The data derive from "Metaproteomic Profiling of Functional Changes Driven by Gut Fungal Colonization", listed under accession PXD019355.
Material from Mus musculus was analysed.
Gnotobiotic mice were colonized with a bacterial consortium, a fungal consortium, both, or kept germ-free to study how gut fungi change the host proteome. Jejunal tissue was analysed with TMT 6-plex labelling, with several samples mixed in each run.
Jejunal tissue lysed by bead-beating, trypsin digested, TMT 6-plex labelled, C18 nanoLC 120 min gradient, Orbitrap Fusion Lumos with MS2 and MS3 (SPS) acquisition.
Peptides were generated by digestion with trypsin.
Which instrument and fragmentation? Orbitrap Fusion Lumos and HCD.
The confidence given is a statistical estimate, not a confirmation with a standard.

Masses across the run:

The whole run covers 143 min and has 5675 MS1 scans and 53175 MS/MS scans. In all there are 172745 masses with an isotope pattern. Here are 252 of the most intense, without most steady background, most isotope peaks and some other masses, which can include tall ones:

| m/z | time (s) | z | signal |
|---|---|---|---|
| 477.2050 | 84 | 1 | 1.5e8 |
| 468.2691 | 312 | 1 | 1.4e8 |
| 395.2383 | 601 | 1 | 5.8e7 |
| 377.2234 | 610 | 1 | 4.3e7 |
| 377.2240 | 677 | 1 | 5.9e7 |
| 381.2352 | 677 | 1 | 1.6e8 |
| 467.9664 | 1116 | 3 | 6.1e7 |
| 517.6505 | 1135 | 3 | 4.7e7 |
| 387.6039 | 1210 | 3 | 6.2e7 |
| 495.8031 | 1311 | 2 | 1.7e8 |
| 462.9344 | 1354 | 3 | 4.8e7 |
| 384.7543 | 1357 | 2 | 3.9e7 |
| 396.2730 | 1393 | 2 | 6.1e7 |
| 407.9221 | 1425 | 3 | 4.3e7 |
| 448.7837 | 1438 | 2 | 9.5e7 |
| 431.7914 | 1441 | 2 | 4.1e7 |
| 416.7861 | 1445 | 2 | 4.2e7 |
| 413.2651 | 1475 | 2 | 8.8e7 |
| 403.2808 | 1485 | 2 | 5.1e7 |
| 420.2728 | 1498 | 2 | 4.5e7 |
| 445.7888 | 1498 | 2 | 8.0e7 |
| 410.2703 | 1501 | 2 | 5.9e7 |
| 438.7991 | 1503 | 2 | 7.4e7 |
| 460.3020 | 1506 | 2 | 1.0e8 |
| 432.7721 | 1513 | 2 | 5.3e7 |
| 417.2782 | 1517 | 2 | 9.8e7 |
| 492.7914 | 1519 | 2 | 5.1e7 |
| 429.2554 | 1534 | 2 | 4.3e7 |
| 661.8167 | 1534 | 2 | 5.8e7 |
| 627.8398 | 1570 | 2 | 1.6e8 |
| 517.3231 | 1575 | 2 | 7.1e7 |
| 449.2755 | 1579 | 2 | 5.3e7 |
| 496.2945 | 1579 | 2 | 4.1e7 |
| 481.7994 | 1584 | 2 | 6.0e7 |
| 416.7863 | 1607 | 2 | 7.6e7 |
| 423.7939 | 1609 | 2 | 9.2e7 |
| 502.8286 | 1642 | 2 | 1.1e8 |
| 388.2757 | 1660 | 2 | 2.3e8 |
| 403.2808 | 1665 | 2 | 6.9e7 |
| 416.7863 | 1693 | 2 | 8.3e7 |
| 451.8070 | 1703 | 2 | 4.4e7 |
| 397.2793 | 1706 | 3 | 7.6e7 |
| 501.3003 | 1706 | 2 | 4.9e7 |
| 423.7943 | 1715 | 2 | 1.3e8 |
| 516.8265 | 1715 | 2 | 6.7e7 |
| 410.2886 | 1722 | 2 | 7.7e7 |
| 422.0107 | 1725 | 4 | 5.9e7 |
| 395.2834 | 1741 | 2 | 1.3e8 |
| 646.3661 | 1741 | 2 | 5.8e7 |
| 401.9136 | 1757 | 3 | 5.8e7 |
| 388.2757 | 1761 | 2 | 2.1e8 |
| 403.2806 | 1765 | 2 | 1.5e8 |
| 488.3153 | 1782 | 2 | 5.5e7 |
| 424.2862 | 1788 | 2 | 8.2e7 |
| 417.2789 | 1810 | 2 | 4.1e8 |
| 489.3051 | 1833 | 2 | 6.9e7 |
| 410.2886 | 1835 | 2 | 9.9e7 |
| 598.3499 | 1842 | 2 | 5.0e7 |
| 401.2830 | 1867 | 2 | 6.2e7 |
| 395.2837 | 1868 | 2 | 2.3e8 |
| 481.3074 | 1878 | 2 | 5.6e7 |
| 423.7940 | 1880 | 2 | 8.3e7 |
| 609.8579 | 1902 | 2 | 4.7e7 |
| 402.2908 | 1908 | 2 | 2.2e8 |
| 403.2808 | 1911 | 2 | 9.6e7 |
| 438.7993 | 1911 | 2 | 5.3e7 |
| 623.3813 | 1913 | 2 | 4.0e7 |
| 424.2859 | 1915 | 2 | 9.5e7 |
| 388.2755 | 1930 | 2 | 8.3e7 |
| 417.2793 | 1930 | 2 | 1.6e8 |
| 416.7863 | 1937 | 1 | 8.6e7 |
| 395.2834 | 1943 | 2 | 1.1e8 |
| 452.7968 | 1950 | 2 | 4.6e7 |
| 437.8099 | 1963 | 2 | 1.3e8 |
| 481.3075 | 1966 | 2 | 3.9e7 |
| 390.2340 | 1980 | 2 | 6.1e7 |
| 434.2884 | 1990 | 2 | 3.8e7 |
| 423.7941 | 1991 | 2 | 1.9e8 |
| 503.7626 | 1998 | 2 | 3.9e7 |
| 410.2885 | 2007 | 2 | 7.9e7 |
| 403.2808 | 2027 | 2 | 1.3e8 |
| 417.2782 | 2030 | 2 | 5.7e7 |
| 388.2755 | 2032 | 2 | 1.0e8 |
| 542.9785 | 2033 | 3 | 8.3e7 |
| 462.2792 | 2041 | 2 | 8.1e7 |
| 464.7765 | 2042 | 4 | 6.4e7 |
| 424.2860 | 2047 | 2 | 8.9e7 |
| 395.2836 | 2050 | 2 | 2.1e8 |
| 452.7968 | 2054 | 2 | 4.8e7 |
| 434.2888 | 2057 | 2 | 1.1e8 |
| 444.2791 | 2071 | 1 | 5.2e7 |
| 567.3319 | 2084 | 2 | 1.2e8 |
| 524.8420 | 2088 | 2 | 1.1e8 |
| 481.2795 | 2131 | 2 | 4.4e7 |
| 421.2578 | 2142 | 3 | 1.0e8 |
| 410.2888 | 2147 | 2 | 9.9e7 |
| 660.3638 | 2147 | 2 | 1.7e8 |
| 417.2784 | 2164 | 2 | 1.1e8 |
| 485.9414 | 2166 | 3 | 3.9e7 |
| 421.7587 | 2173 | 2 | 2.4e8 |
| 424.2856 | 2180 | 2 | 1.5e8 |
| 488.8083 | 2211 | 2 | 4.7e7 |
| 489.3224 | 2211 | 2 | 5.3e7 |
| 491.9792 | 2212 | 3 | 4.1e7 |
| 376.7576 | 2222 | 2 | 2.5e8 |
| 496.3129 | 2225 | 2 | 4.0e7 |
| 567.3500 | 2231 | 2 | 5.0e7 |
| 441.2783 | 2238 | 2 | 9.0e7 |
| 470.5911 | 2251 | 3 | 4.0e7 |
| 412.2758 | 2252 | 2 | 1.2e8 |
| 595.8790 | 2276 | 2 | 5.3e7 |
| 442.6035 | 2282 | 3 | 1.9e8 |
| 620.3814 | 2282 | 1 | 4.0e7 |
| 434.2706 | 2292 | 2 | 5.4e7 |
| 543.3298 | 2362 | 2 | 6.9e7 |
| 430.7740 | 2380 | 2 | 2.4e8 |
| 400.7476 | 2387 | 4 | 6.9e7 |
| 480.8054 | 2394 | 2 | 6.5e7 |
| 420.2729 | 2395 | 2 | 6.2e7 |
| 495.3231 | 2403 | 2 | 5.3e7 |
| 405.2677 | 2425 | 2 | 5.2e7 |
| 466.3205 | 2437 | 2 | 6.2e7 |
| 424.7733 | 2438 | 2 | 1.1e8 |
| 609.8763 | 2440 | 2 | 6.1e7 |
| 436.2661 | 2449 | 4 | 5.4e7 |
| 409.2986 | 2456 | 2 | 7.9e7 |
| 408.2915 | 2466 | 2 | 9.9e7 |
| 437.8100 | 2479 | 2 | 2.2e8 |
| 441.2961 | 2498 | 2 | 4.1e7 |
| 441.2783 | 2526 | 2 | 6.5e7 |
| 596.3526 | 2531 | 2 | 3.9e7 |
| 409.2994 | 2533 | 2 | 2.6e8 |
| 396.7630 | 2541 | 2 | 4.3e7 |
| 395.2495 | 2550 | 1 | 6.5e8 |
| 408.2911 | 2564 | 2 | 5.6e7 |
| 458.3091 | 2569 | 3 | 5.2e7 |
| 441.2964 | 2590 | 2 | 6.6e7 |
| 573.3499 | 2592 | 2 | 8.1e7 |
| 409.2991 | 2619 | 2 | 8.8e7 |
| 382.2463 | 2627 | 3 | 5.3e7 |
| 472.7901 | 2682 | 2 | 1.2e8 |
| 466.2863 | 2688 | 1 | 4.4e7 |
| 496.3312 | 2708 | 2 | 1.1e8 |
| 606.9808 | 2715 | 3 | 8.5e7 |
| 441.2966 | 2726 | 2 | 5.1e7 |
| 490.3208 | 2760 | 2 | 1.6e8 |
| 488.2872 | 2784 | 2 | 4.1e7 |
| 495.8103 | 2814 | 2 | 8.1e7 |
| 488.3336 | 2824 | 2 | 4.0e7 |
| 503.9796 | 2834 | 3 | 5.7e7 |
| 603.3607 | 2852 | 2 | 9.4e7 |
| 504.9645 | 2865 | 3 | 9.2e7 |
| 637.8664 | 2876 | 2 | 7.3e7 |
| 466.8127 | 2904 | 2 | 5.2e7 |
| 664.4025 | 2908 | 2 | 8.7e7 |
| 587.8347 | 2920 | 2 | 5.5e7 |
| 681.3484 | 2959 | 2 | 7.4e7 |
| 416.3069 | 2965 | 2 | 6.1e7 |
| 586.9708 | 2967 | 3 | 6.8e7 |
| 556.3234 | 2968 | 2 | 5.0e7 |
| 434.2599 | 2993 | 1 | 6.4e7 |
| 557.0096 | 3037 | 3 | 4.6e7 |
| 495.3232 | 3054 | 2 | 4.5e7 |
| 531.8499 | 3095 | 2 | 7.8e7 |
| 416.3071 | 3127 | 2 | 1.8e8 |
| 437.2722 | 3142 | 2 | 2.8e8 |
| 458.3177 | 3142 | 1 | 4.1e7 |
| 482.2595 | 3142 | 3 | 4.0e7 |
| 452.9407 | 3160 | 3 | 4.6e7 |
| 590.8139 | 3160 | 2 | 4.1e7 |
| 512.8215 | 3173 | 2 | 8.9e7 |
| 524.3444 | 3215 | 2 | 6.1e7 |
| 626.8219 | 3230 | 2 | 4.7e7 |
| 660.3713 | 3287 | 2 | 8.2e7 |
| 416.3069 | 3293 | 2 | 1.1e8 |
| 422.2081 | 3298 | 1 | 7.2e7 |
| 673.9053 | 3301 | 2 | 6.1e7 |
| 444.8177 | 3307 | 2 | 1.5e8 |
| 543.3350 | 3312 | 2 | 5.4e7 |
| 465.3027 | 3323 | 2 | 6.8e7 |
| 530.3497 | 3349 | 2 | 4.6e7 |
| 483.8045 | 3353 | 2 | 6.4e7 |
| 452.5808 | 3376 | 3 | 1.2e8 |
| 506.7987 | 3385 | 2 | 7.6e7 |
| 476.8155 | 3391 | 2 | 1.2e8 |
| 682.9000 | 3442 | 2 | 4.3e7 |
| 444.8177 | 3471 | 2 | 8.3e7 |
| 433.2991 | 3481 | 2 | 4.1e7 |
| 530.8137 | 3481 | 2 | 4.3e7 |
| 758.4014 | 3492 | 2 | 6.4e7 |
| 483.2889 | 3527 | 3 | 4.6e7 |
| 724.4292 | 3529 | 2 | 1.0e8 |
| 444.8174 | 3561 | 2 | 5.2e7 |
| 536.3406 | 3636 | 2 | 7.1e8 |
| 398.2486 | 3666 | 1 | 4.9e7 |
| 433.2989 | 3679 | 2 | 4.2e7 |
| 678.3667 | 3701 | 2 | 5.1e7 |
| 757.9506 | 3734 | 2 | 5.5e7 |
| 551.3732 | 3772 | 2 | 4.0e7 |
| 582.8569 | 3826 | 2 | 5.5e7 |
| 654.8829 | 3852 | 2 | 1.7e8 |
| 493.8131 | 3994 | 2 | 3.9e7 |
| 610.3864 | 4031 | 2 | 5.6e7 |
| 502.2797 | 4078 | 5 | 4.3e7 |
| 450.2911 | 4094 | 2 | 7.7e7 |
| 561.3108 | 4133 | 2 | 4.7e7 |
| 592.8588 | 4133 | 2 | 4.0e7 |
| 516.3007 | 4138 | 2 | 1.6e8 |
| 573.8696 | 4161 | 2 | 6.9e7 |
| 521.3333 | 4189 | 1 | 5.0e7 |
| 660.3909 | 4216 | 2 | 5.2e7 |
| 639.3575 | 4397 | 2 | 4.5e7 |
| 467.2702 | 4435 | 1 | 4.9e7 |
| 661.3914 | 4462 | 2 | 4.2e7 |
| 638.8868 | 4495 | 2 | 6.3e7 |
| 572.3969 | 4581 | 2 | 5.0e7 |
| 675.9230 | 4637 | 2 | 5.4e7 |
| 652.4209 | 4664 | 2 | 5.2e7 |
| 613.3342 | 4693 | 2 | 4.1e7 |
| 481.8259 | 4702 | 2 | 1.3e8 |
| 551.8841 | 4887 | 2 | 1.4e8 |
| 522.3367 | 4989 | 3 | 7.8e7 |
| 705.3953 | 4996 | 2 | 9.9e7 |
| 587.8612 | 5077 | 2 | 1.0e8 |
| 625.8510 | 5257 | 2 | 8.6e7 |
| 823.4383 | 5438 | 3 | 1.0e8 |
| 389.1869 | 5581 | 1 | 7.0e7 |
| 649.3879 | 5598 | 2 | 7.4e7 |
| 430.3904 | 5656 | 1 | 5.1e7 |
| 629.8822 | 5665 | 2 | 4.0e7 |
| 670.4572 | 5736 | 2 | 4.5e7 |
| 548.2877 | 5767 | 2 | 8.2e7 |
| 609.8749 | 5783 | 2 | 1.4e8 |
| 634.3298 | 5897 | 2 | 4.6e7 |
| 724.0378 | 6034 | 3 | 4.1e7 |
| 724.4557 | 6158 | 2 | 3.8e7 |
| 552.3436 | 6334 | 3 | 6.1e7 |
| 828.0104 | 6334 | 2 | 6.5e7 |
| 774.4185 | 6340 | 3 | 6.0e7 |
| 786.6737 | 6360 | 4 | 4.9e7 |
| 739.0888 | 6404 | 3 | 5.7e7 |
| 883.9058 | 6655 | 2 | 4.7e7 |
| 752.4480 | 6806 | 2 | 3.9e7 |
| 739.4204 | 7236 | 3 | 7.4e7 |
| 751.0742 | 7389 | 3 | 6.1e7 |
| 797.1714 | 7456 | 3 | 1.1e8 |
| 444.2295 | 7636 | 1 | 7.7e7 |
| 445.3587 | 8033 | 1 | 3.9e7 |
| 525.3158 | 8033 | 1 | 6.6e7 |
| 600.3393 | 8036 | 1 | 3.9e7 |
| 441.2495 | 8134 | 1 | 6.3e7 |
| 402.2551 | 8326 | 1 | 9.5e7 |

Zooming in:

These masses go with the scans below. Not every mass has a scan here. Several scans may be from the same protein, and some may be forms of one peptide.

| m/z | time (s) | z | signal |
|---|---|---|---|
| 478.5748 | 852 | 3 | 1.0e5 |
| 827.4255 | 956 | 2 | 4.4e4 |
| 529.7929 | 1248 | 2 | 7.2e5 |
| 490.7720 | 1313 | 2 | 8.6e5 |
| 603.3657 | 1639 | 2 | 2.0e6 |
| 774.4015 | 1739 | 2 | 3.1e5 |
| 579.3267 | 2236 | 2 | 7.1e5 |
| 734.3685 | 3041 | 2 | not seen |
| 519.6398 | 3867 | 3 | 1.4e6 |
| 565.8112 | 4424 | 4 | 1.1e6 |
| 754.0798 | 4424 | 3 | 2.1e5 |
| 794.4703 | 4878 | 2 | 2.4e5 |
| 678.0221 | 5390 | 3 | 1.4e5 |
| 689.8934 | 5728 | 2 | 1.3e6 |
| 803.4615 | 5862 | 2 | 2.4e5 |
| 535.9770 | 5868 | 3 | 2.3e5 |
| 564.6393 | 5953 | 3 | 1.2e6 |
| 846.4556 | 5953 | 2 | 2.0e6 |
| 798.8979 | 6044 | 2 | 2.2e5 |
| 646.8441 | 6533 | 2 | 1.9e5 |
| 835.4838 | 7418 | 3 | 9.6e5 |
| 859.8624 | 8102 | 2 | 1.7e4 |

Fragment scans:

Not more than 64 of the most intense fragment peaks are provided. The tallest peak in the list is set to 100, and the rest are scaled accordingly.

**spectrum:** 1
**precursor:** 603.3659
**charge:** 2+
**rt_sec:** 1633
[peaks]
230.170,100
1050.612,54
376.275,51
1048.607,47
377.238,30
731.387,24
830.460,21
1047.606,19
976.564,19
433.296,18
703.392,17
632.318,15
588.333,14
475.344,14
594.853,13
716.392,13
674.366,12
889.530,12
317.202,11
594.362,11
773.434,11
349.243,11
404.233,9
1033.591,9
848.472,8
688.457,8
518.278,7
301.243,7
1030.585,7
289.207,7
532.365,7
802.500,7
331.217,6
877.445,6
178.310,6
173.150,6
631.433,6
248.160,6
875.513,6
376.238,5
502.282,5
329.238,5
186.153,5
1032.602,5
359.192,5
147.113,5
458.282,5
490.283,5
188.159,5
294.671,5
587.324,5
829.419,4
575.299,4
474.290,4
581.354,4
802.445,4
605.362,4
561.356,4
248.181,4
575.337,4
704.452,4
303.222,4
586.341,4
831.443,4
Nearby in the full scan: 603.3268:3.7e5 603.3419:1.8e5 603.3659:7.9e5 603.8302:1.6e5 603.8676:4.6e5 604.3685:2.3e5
Top hit: (tmt)-SSNGGVVK(tmt)
Confidence in the match: 0.99
Close rivals: none
Fragment annotation:
mz,ion
230.170,whole tag
289.207,a1
317.202,b1
376.238,a2
376.275,y1
404.233,b2
475.344,y2
490.283,a3
518.278,b3
575.299,b4
594.362,parent-H2O(2+)
594.853,parent-NH3(2+)
631.433,y4
632.318,b5
688.457,y5
703.392,a6
731.387,b6
802.500,y6
830.460,b7
889.530,y7

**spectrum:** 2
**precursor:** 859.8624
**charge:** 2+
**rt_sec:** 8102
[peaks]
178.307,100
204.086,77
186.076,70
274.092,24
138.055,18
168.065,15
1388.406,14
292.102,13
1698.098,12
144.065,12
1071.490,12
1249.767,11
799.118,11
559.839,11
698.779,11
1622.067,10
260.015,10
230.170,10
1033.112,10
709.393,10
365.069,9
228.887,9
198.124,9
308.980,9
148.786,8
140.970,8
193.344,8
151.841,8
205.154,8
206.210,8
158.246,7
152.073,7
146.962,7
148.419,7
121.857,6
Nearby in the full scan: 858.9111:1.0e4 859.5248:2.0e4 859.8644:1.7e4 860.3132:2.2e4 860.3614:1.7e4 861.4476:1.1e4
Top hit: none found

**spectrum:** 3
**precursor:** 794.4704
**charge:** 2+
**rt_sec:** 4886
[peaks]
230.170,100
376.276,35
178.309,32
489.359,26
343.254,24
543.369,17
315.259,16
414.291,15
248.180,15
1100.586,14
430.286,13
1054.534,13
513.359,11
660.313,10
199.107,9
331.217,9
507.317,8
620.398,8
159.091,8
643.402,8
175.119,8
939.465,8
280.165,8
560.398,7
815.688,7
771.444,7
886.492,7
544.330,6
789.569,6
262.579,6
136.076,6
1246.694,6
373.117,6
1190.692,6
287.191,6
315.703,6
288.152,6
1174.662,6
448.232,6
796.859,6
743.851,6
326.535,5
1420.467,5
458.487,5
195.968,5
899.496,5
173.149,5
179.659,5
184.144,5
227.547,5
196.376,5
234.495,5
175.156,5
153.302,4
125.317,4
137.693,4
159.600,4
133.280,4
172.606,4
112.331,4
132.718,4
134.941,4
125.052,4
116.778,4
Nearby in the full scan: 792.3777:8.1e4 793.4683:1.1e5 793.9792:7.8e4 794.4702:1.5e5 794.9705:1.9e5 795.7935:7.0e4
Top hit: unassigned

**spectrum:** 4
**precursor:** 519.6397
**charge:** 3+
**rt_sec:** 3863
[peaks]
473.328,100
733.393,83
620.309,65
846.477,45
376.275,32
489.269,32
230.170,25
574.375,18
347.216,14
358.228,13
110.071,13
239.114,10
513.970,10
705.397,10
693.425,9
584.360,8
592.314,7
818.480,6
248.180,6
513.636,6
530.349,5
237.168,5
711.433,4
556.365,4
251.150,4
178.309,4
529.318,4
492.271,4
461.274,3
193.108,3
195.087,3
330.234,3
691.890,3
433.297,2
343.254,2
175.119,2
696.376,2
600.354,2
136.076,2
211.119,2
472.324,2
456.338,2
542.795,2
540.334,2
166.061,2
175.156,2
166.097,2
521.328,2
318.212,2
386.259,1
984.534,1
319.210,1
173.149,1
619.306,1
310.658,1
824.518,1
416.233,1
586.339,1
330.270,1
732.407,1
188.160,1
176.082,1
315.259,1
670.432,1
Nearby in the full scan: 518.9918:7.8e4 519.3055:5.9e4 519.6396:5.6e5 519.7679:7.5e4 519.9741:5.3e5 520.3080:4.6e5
Top hit: (tmt)-QMMLIHTPK(tmt)
Confidence in the match: 0.99
Close rivals: none
Fragment annotation:
mz,ion
110.071,imm H
211.119,int HT-CO
230.170,whole tag
237.168,y2(2+)
239.114,int HT
251.150,int IH
330.234,a1
347.216,y4-H2O(2+)
358.228,b1
376.275,y1
461.274,a2
473.328,y2
489.269,b2
492.271,b6(2+)
513.636,parent-H2O(3+)
513.970,parent-H2O(3+) isotope
542.795,b7(2+)
556.365,y3-H2O
574.375,y3
592.314,a3
620.309,b3
693.425,y4-H2O
705.397,a4
711.433,y4
733.393,b4
818.480,a5
824.518,y5
846.477,b5

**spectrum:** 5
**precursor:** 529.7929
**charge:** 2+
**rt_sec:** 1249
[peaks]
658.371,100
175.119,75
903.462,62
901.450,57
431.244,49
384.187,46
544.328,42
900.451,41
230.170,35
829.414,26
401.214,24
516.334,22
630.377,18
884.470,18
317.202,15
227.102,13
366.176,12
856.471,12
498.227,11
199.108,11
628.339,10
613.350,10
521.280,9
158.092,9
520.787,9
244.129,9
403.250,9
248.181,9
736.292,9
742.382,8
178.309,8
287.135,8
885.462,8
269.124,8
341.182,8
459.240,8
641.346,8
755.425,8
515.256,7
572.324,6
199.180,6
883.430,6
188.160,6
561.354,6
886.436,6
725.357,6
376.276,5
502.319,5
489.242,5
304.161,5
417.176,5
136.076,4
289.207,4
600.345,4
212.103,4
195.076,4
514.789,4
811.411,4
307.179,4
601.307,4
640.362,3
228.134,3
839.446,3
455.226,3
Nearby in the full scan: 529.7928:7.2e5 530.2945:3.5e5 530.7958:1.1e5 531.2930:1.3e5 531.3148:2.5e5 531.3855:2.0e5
Top hit: (tmt)-SNLNPER
Confidence in the match: 0.99
Close rivals: none
Fragment annotation:
mz,ion
158.092,y1-NH3
175.119,y1
199.108,int PE-CO
212.103,int NP
227.102,int PE
228.134,int NL
230.170,whole tag
287.135,y2-NH3
289.207,a1
304.161,y2
317.202,b1
384.187,y3-NH3
401.214,y3
403.250,a2
431.244,b2
498.227,y4-NH3
515.256,y4
516.334,a3
520.787,parent-H2O(2+)
521.280,parent-NH3(2+)
544.328,b3
628.339,y5
630.377,a4
640.362,b4-H2O
641.346,b4-NH3
658.371,b4
725.357,y6-NH3
742.382,y6
755.425,b5
856.471,a6
884.470,b6

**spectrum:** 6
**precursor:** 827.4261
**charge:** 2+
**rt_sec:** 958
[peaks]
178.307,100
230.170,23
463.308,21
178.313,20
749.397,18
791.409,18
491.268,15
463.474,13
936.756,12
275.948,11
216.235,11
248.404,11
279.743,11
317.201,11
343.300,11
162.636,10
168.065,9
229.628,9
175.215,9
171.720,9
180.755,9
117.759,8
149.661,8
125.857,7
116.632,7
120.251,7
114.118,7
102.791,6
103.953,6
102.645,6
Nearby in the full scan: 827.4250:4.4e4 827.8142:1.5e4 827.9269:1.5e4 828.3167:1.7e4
Top hit: (tmt)-SSSASAANGNDSK(tmt)
Confidence in the match: 0.85
Close rivals: other (prob. 0.15)
Fragment annotation:
mz,ion
230.170,whole tag
317.201,b1
463.308,y2
491.268,b3
749.397,y5
791.409,b7

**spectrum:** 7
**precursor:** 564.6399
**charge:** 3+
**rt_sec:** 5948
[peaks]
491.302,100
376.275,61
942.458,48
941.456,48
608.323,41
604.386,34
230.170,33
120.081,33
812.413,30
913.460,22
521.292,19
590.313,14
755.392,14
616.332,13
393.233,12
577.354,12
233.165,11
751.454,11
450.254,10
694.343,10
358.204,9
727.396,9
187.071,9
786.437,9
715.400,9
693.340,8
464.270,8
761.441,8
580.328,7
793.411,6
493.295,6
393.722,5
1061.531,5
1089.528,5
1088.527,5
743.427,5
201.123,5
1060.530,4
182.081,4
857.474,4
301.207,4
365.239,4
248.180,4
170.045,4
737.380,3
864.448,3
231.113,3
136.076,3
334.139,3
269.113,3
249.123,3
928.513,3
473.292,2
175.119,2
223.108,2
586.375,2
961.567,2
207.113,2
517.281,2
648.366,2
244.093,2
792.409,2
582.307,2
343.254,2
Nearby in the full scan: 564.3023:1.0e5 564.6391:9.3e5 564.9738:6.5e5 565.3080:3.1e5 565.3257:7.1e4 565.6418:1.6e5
Top hit: (tmt)-YGASFGEFIDK(tmt)
Confidence in the match: 0.99
Close rivals: none
Fragment annotation:
mz,ion
120.081,imm F
136.076,imm Y
187.071,int GE
230.170,whole tag
334.139,int FGE
365.239,a1
376.275,y1
393.233,b1
450.254,b2
473.292,y2-H2O
491.302,y2
493.295,a3
521.292,b3
580.328,a4
586.375,y3-H2O
590.313,b4-H2O
604.386,y3
608.323,b4
727.396,a5
737.380,b5-H2O
751.454,y4
755.392,b5
812.413,b6
913.460,a7
941.456,b7
942.458,b7 isotope
1060.530,a8
1061.531,a8 isotope
1088.527,b8
1089.528,b8 isotope

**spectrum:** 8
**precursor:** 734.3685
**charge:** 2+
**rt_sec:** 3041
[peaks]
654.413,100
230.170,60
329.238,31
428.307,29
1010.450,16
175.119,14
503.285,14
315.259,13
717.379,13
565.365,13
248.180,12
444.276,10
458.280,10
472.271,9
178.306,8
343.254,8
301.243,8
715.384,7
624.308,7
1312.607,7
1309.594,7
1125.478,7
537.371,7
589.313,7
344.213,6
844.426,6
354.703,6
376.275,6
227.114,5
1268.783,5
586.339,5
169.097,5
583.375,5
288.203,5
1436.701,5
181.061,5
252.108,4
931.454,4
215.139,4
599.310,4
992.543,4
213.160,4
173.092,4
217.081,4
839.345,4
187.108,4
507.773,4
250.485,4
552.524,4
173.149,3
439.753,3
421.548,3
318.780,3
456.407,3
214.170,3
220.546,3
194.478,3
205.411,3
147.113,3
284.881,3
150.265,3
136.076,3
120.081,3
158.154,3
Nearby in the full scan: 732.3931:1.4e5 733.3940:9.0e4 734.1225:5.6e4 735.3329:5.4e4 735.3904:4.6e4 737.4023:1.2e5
Top hit: (tmt)-LDQEESFSQR
Confidence in the match: 0.99
Close rivals: none
Fragment annotation:
mz,ion
120.081,imm F
175.119,y1
230.170,whole tag
315.259,a1
343.254,b1
458.280,b2
586.339,b3
624.308,y5
715.384,b4
844.426,b5
931.454,b6
1010.450,y8
1125.478,y9

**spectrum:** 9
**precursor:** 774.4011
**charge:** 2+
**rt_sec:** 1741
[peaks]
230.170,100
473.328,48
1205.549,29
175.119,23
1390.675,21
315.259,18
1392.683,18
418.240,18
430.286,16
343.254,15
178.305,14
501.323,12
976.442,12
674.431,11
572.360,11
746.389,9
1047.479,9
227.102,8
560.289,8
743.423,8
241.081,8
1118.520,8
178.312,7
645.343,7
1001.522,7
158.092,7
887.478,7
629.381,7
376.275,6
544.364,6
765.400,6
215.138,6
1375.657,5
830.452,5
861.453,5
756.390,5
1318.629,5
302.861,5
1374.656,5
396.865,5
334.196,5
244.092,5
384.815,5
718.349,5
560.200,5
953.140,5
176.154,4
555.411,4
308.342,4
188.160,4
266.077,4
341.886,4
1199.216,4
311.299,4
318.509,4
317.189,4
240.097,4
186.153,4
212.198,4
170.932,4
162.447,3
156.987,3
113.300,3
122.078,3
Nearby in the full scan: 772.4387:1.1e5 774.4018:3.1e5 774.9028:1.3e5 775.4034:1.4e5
Top hit: (tmt)-ISAAGNSGNESGVR
Confidence in the match: 0.99
Close rivals: none
Fragment annotation:
mz,ion
158.092,y1-NH3
175.119,y1
230.170,whole tag
244.092,int NE
315.259,a1
343.254,b1
418.240,y4
430.286,b2
473.328,a3
501.323,b3
544.364,a4
572.360,b4
629.381,b5
718.349,y7
743.423,b6
765.400,parent-H2O(2+)
830.452,b7
887.478,b8
976.442,y10
1001.522,b9
1047.479,y11
1118.520,y12
1205.549,y13

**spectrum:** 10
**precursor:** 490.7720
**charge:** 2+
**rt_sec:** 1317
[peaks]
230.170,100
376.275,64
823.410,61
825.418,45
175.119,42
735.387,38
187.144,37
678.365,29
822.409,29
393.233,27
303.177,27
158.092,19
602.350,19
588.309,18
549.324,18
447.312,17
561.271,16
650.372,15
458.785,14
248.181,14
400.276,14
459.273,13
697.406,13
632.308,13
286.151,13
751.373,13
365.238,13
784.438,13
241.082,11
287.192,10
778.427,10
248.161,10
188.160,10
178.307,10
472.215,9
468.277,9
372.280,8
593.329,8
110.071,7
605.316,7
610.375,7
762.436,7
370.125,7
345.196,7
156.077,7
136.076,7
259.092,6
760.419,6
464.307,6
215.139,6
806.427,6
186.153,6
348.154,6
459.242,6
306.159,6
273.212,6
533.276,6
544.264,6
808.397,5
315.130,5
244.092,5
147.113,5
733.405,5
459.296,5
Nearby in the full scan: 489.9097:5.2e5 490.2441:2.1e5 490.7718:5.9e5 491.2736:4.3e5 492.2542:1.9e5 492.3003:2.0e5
Top hit: (tmt)-YVGEGAR
Confidence in the match: 0.45
Close rivals: other (prob. 0.55)
Fragment annotation:
mz,ion
136.076,imm Y
158.092,y1-NH3
175.119,y1
230.170,whole tag
244.092,int GEG
286.151,y3-NH3
303.177,y3
315.130,int GEGA
365.238,a1
393.233,b1
464.307,a2
472.215,y5-NH3
549.324,b3
588.309,y6
650.372,a4
678.365,b4
735.387,b5
778.427,a6
806.427,b6

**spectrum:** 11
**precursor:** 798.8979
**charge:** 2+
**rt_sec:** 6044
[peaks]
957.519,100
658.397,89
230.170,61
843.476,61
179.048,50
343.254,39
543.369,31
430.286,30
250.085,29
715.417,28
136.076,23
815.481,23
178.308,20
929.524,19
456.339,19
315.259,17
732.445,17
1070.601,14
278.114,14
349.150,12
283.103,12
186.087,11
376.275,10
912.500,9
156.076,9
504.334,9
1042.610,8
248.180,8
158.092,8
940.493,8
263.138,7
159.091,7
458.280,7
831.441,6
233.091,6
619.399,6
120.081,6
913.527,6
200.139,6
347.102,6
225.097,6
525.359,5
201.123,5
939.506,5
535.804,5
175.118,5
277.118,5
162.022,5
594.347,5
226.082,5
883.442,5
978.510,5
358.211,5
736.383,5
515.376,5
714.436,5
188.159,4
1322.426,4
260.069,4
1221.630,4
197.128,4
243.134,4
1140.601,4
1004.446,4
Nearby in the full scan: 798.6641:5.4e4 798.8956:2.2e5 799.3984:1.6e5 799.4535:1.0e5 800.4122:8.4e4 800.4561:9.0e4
Top hit: (tmt)-LSLDGQNIYNAC(cam)
Confidence in the match: 0.99
Close rivals: none
Fragment annotation:
mz,ion
136.076,imm Y
158.092,int GQ-CO
179.048,y1
186.087,int GQ
201.123,int SL
230.170,whole tag
250.085,y2
278.114,int YN
315.259,a1
343.254,b1
347.102,y3-NH3
349.150,int YNA
430.286,b2
515.376,a3
525.359,b3-H2O
543.369,b3
658.397,b4
715.417,b5
815.481,a6
843.476,b6
929.524,a7
939.506,b7-H2O
940.493,b7-NH3
957.519,b7
1042.610,a8
1070.601,b8

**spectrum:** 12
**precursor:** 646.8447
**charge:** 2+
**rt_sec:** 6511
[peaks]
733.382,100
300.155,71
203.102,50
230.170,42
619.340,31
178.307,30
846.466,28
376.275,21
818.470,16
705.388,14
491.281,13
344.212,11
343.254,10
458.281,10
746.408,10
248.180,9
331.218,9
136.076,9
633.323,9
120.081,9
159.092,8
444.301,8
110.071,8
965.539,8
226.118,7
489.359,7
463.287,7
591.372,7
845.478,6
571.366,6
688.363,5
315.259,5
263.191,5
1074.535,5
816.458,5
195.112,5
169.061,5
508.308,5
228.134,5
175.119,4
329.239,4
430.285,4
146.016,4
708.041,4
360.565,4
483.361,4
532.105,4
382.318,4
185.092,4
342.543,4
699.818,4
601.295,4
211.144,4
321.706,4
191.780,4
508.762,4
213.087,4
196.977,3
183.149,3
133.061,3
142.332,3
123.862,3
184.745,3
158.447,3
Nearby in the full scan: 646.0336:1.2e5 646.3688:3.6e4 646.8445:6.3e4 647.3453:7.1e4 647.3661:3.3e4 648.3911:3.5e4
Top hit: (tmt)-NFQNIFPPS
Confidence in the match: 0.99
Close rivals: none
Fragment annotation:
mz,ion
120.081,imm F
185.092,y2-H2O
195.112,int PP
203.102,y2
228.134,int NI
230.170,whole tag
300.155,y3
344.212,b1
463.287,a2
491.281,b2
619.340,b3
705.388,a4
733.382,b4
818.470,a5
846.466,b5

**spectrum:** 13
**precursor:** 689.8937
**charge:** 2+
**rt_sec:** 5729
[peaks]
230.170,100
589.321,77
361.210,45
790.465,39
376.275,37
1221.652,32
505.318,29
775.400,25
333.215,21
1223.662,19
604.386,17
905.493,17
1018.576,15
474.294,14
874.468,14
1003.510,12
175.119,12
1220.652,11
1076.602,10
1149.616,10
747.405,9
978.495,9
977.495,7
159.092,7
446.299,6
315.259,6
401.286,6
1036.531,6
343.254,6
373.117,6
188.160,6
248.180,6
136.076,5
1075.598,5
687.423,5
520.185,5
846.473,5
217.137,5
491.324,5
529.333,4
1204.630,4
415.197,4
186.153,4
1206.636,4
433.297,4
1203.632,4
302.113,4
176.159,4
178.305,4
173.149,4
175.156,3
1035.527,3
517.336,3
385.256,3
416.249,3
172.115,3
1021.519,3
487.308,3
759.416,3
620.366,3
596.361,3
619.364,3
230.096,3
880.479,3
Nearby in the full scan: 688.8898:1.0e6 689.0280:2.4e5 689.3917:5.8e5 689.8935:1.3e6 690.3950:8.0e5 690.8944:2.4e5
Top hit: (tmt)-MIDWVEK(tmt)
Confidence in the match: 0.99
Close rivals: none
Fragment annotation:
mz,ion
159.092,imm W
230.170,whole tag
302.113,int DW
333.215,a1
361.210,b1
376.275,y1
415.197,int IDW
446.299,a2
474.294,b2
487.308,y2-H2O
505.318,y2
589.321,b3
604.386,y3
747.405,a4
775.400,b4
790.465,y4
846.473,a5
874.468,b5
905.493,y5
1003.510,b6
1018.576,y6

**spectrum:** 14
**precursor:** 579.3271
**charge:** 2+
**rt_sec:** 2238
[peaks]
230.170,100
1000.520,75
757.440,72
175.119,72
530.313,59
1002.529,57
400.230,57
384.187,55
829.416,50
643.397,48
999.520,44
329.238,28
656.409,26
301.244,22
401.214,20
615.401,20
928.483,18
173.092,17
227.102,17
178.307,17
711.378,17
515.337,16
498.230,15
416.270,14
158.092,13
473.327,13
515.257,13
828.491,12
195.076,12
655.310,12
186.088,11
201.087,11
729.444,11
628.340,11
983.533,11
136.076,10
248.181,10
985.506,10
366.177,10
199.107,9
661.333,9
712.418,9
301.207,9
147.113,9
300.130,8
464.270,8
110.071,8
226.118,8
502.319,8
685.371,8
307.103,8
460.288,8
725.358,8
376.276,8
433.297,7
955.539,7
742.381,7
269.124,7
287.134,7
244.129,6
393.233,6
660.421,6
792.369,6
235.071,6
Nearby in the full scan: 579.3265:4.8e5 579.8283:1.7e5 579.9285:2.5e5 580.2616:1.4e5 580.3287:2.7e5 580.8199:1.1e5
Compared with scan 5, the neutral mass is about 99.07 Da heavier. The peaks in common include scan 5's y1, y3, y4, y5 and y6. Moved by the same mass: scan 5's b1 to 416.270 (b2 here), b2 to 530.313 (b3 here), b3 to 643.397 (b4 here), b4 to 757.440 (b5 here), b6 to 983.533 (b7 here).
Top hit: (tmt)-VSNLNPER
Confidence in the match: 0.99
Close rivals: none
Fragment annotation:
mz,ion
158.092,y1-NH3
175.119,y1
199.107,int PE-CO
227.102,int PE
230.170,whole tag
287.134,y2-NH3
301.244,a1
329.238,b1
384.187,y3-NH3
401.214,y3
416.270,b2
498.230,y4-NH3
502.319,a3
515.257,y4
530.313,b3
615.401,a4
628.340,y5
643.397,b4
725.358,y6-NH3
729.444,a5
742.381,y6
757.440,b5
829.416,y7
955.539,a7
983.533,b7

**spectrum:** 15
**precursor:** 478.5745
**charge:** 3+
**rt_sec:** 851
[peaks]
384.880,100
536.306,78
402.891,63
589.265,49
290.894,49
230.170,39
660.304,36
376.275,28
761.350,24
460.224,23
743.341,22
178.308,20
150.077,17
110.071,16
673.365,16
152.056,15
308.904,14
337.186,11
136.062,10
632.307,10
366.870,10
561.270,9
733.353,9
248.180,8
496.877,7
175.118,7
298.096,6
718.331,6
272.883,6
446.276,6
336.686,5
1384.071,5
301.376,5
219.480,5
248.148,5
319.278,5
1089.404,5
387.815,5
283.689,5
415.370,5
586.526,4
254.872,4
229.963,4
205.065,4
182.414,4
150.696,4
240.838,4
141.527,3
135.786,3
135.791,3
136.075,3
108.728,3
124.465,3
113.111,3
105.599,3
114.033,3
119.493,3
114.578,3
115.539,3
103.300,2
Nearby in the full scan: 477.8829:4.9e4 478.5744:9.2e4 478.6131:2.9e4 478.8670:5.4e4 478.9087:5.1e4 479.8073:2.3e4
Top hit: (tmt)-DDEATHC(cam)K(tmt)
Confidence in the match: 0.99
Close rivals: none
Fragment annotation:
mz,ion
110.071,imm H
230.170,whole tag
337.186,y3(2+)
376.275,y1
460.224,b2
536.306,y2
561.270,a3
589.265,b3
632.307,a4
660.304,b4
673.365,y3
733.353,a5
743.341,b5-H2O
761.350,b5

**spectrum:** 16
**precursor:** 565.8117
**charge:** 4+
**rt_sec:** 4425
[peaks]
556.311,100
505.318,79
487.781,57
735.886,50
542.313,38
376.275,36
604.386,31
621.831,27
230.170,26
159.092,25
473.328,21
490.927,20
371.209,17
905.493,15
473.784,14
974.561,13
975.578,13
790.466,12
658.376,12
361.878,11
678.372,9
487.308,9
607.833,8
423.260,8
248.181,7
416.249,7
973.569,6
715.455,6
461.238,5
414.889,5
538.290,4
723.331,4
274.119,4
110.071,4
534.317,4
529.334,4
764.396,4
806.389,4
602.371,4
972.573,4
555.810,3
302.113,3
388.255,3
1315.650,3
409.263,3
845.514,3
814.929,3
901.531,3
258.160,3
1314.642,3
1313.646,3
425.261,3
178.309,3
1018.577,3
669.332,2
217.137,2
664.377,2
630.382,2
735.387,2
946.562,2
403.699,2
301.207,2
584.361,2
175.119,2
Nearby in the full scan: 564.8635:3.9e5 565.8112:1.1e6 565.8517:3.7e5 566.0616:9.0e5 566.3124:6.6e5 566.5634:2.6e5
Against scan 13, this peptide measures about 881.44 Da heavier. Recurring here: scan 13's y1, y2, y3, y4, y5 and y6.
Top hit: (tmt)-K(tmt)EEEHMIDWVEK(tmt)
Confidence in the match: 0.99
Close rivals: none
Fragment annotation:
mz,ion
110.071,imm H
159.092,imm W
230.170,whole tag
274.119,int DW-CO
302.113,int DW
371.209,b5(3+)
376.275,y1
414.889,b6(3+)
423.260,b3(2+)
487.308,y2-H2O
487.781,b4(2+)
490.927,b8(3+)
505.318,y2
556.311,b5(2+)
604.386,y3
621.831,b6(2+)
678.372,b7(2+)
735.886,b8(2+)
790.466,y4
845.514,b3
905.493,y5
946.562,a4
974.561,b4
1018.577,y6

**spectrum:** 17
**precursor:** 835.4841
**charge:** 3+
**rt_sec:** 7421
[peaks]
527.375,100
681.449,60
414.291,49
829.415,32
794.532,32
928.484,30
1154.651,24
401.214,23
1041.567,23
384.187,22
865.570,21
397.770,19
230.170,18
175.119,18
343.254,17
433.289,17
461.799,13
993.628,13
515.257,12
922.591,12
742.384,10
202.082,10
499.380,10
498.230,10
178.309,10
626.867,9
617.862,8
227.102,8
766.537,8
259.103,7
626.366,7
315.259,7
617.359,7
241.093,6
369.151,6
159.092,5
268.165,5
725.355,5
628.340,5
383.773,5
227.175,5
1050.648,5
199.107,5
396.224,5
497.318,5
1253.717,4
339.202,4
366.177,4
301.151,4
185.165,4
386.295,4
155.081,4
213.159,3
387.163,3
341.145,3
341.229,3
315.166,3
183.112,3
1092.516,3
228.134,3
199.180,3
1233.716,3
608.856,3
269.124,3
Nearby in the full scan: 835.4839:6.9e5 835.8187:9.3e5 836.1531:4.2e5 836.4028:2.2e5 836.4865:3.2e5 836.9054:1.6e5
Compared with scan 14, the neutral mass is about 1346.79 Da heavier. Shared peaks include that scan's y1, y3, y4, y5, y6 and y7.
Top hit: (tmt)-IAIPGLAGAGNSVLLVSNLNPER
Confidence in the match: 0.99
Close rivals: none
Fragment annotation:
mz,ion
155.081,int PG
175.119,y1
185.165,int VL-CO
199.107,int PE-CO
199.180,int LL-CO
202.082,int NS
213.159,int VL
227.102,int PE
227.175,int LL
228.134,int NL
230.170,whole tag
241.093,int GNS-H2O
259.103,int GNS
268.165,int IPG
301.151,int NSV
315.166,int SNL
315.259,a1
339.202,int AIPG
341.145,int NPE
343.254,b1
384.187,y3-NH3
386.295,a2
396.224,int PGLAG
401.214,y3
414.291,b2
498.230,y4-NH3
499.380,a3
515.257,y4
527.375,b3
628.340,y5
681.449,b5
725.355,y6-NH3
742.384,y6
766.537,a6
794.532,b6
829.415,y7
865.570,b7
922.591,b8
928.484,y8
993.628,b9
1041.567,y9
1050.648,b10
1154.651,y10
1233.716,b12-H2O
1253.717,y11

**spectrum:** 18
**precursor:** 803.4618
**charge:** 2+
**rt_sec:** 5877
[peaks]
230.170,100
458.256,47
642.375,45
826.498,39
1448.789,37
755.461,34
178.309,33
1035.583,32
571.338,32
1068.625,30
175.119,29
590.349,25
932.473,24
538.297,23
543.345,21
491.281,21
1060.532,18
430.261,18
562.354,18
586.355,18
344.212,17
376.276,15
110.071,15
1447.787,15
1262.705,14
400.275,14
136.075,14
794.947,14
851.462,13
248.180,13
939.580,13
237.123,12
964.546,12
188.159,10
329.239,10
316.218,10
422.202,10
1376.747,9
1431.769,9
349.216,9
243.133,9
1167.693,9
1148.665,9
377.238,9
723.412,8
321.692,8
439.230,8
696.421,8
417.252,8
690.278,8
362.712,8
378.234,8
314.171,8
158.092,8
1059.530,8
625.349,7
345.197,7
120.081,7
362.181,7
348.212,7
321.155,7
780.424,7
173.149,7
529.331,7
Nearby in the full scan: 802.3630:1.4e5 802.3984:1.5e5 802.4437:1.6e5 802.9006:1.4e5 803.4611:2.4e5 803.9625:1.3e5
Top hit: (tmt)-NNIALALEVTYR
Confidence in the match: 0.99
Close rivals: none
Fragment annotation:
mz,ion
136.075,imm Y
158.092,y1-NH3
175.119,y1
230.170,whole tag
243.133,int LE
314.171,int ALE
316.218,a1
321.155,y2-NH3
344.212,b1
422.202,y3-NH3
430.261,a2
439.230,y3
458.256,b2
538.297,y4
543.345,a3
571.338,b3
625.349,b4-NH3
642.375,b4
755.461,b5
780.424,y6
794.947,parent-NH3(2+)
826.498,b6
851.462,y7
939.580,b7
964.546,y8
1035.583,y9
1068.625,b8
1148.665,y10
1167.693,b9
1262.705,y11

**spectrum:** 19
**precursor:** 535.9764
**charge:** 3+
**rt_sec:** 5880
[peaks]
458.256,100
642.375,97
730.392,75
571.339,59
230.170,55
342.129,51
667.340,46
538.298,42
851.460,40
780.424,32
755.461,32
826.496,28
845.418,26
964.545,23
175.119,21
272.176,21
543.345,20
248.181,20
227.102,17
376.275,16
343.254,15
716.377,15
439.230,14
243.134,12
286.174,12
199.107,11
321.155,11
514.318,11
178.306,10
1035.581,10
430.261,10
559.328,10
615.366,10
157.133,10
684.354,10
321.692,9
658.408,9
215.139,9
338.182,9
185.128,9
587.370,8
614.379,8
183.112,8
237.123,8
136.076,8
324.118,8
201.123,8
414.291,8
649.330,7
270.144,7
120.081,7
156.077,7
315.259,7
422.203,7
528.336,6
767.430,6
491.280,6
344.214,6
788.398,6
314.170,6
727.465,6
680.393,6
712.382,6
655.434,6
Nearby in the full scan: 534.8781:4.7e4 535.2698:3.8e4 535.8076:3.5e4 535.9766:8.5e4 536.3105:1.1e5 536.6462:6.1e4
Same neutral mass as scan 18, in a different charge state and at about the same time. Shared peaks include that scan's b6, y1, y3, y4, y6, y7, y8 and y9.
Top hit: (tmt)-NNIALALEVTYR
Confidence in the match: 0.99
Close rivals: none
Fragment annotation:
mz,ion
136.076,imm Y
157.133,int IA-CO
175.119,y1
183.112,int VT-H2O
185.128,int IA
201.123,int VT
215.139,int LE-CO
230.170,whole tag
243.134,int LE
314.170,int ALE
321.155,y2-NH3
338.182,y2
344.214,b1
422.203,y3-NH3
430.261,a2
439.230,y3
458.256,b2
538.298,y4
543.345,a3
571.339,b3
614.379,a4
642.375,b4
649.330,y5-H2O
667.340,y5
727.465,a5
755.461,b5
780.424,y6
826.496,b6
851.460,y7
964.545,y8
1035.581,y9

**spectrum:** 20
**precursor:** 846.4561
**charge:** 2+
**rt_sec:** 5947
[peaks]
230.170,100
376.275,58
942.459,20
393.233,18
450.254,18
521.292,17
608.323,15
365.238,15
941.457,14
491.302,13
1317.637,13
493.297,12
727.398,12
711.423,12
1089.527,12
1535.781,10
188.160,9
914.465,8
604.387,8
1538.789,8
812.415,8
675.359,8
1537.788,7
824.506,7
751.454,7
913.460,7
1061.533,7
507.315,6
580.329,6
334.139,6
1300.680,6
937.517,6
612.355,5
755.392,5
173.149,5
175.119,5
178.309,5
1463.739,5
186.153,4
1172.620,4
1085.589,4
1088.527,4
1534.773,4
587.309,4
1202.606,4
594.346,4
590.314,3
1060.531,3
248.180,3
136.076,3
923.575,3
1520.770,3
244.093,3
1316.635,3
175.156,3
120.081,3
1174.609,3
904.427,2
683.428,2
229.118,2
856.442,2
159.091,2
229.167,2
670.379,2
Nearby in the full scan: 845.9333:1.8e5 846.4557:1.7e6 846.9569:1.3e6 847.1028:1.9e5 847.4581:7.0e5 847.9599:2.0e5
Same neutral mass as scan 7, in a different charge state and at about the same time. The peaks in common include that scan's b5, b6, b7, b8, y1, y2, y3 and y4.
Top hit: (tmt)-YGASFGEFIDK(tmt)
Confidence in the match: 0.99
Close rivals: none
Fragment annotation:
mz,ion
120.081,imm F
136.076,imm Y
230.170,whole tag
334.139,int FGE
365.238,a1
376.275,y1
393.233,b1
450.254,b2
491.302,y2
493.297,a3
521.292,b3
580.329,a4
590.314,b4-H2O
604.387,y3
608.323,b4
727.398,a5
751.454,y4
755.392,b5
812.415,b6
913.460,a7
937.517,y6
941.457,b7
1060.531,a8
1088.527,b8
1316.635,b10
Likely co-fragmented peptide: (tmt)-SPPTVLVIC(cam)GPGNNGGDGLVC(cam)AR (3+), giving y1 175.119, b4 612.355, y6 675.359, b5 711.423, b6 824.506, y9 904.427, b7 923.575

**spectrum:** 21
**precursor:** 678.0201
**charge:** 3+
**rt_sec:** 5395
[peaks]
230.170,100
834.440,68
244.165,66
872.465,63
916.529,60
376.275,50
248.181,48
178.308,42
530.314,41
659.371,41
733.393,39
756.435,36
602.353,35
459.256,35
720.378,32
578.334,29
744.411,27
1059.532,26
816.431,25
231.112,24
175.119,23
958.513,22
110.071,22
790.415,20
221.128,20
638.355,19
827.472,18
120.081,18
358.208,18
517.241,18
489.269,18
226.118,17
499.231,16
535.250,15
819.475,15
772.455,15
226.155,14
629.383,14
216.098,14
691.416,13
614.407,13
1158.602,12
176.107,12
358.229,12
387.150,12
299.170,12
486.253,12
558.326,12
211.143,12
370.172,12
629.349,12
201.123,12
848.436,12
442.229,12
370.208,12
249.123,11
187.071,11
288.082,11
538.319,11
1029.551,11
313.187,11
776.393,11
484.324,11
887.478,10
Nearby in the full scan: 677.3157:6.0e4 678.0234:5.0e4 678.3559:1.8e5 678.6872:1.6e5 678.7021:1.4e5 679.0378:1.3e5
Top hit: (tmt)-SAAAVDAGMAMAGQSPVLR
Confidence in the match: 0.99
Close rivals: none
Fragment annotation:
mz,ion
175.119,y1
230.170,whole tag
370.208,y7-NH3(2+)
484.324,y4
530.314,b4
629.383,b5
744.411,b6
756.435,y7
827.472,y8
872.465,b8
958.513,y9
1029.551,y10

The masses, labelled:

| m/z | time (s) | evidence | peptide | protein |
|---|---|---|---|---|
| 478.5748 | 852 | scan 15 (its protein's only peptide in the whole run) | (tmt)-DDEATHC(cam)K(tmt) | Rufy1 (rests on one peptide) |
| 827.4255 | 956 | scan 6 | (tmt)-SSSASAANGNDSK(tmt) | Ptbp1 |
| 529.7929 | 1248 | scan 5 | (tmt)-SNLNPER | Ptbp1 |
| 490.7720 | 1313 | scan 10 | (tmt)-YVGEGAR (only a guess) | Psmc2, if the peptide is right |
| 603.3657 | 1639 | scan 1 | (tmt)-SSNGGVVK(tmt) | Ptbp1 |
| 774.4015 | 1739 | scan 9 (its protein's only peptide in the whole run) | (tmt)-ISAAGNSGNESGVR | Ifih1 (rests on one peptide) |
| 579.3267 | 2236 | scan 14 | (tmt)-VSNLNPER | Ptbp1 |
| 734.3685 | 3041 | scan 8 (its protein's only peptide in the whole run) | (tmt)-LDQEESFSQR | Apaf1 (rests on one peptide) |
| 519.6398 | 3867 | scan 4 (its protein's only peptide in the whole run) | (tmt)-QMMLIHTPK(tmt) | Mtatp6 (rests on one peptide) |
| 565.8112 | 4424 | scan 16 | (tmt)-K(tmt)EEEHMIDWVEK(tmt) | Atp5pb |
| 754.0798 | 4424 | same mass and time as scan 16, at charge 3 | (tmt)-K(tmt)EEEHMIDWVEK(tmt) | Atp5pb |
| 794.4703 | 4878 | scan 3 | unassigned | - |
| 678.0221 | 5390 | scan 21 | (tmt)-SAAAVDAGMAMAGQSPVLR | Ptbp1 |
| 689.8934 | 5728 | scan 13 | (tmt)-MIDWVEK(tmt) | Atp5pb |
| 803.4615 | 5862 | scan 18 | (tmt)-NNIALALEVTYR | Atp5pb |
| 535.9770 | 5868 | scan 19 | (tmt)-NNIALALEVTYR | Atp5pb |
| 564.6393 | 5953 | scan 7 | (tmt)-YGASFGEFIDK(tmt) | Atp5pb |
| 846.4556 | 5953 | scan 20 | (tmt)-YGASFGEFIDK(tmt) | Atp5pb |
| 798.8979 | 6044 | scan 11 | (tmt)-LSLDGQNIYNAC(cam) | Ptbp1 |
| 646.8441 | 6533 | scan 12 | (tmt)-NFQNIFPPS | Ptbp1 (or a close relative) |
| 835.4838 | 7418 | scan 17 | (tmt)-IAIPGLAGAGNSVLLVSNLNPER | Ptbp1 |
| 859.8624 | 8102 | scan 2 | unassigned | - |

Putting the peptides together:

- Scans 1, 5, 6, 11, 12, 14, 17 and 21: 8 peptides of Polypyrimidine tract-binding protein 1 (Ptbp1, P17225). These scans cover residues 32-44, 166-184, 238-249, 350-372, 469-477 and 499-506 of its 555 residues. 1 of the peptides could also come from a close relative.
- Scans 7, 13, 16, 18, 19 and 20: 4 peptides of ATP synthase peripheral stalk subunit b, mitochondrial (Atp5pb, Q9CQQ7). These scans cover residues 116-126, 172-183 and 210-221 of its 256 residues.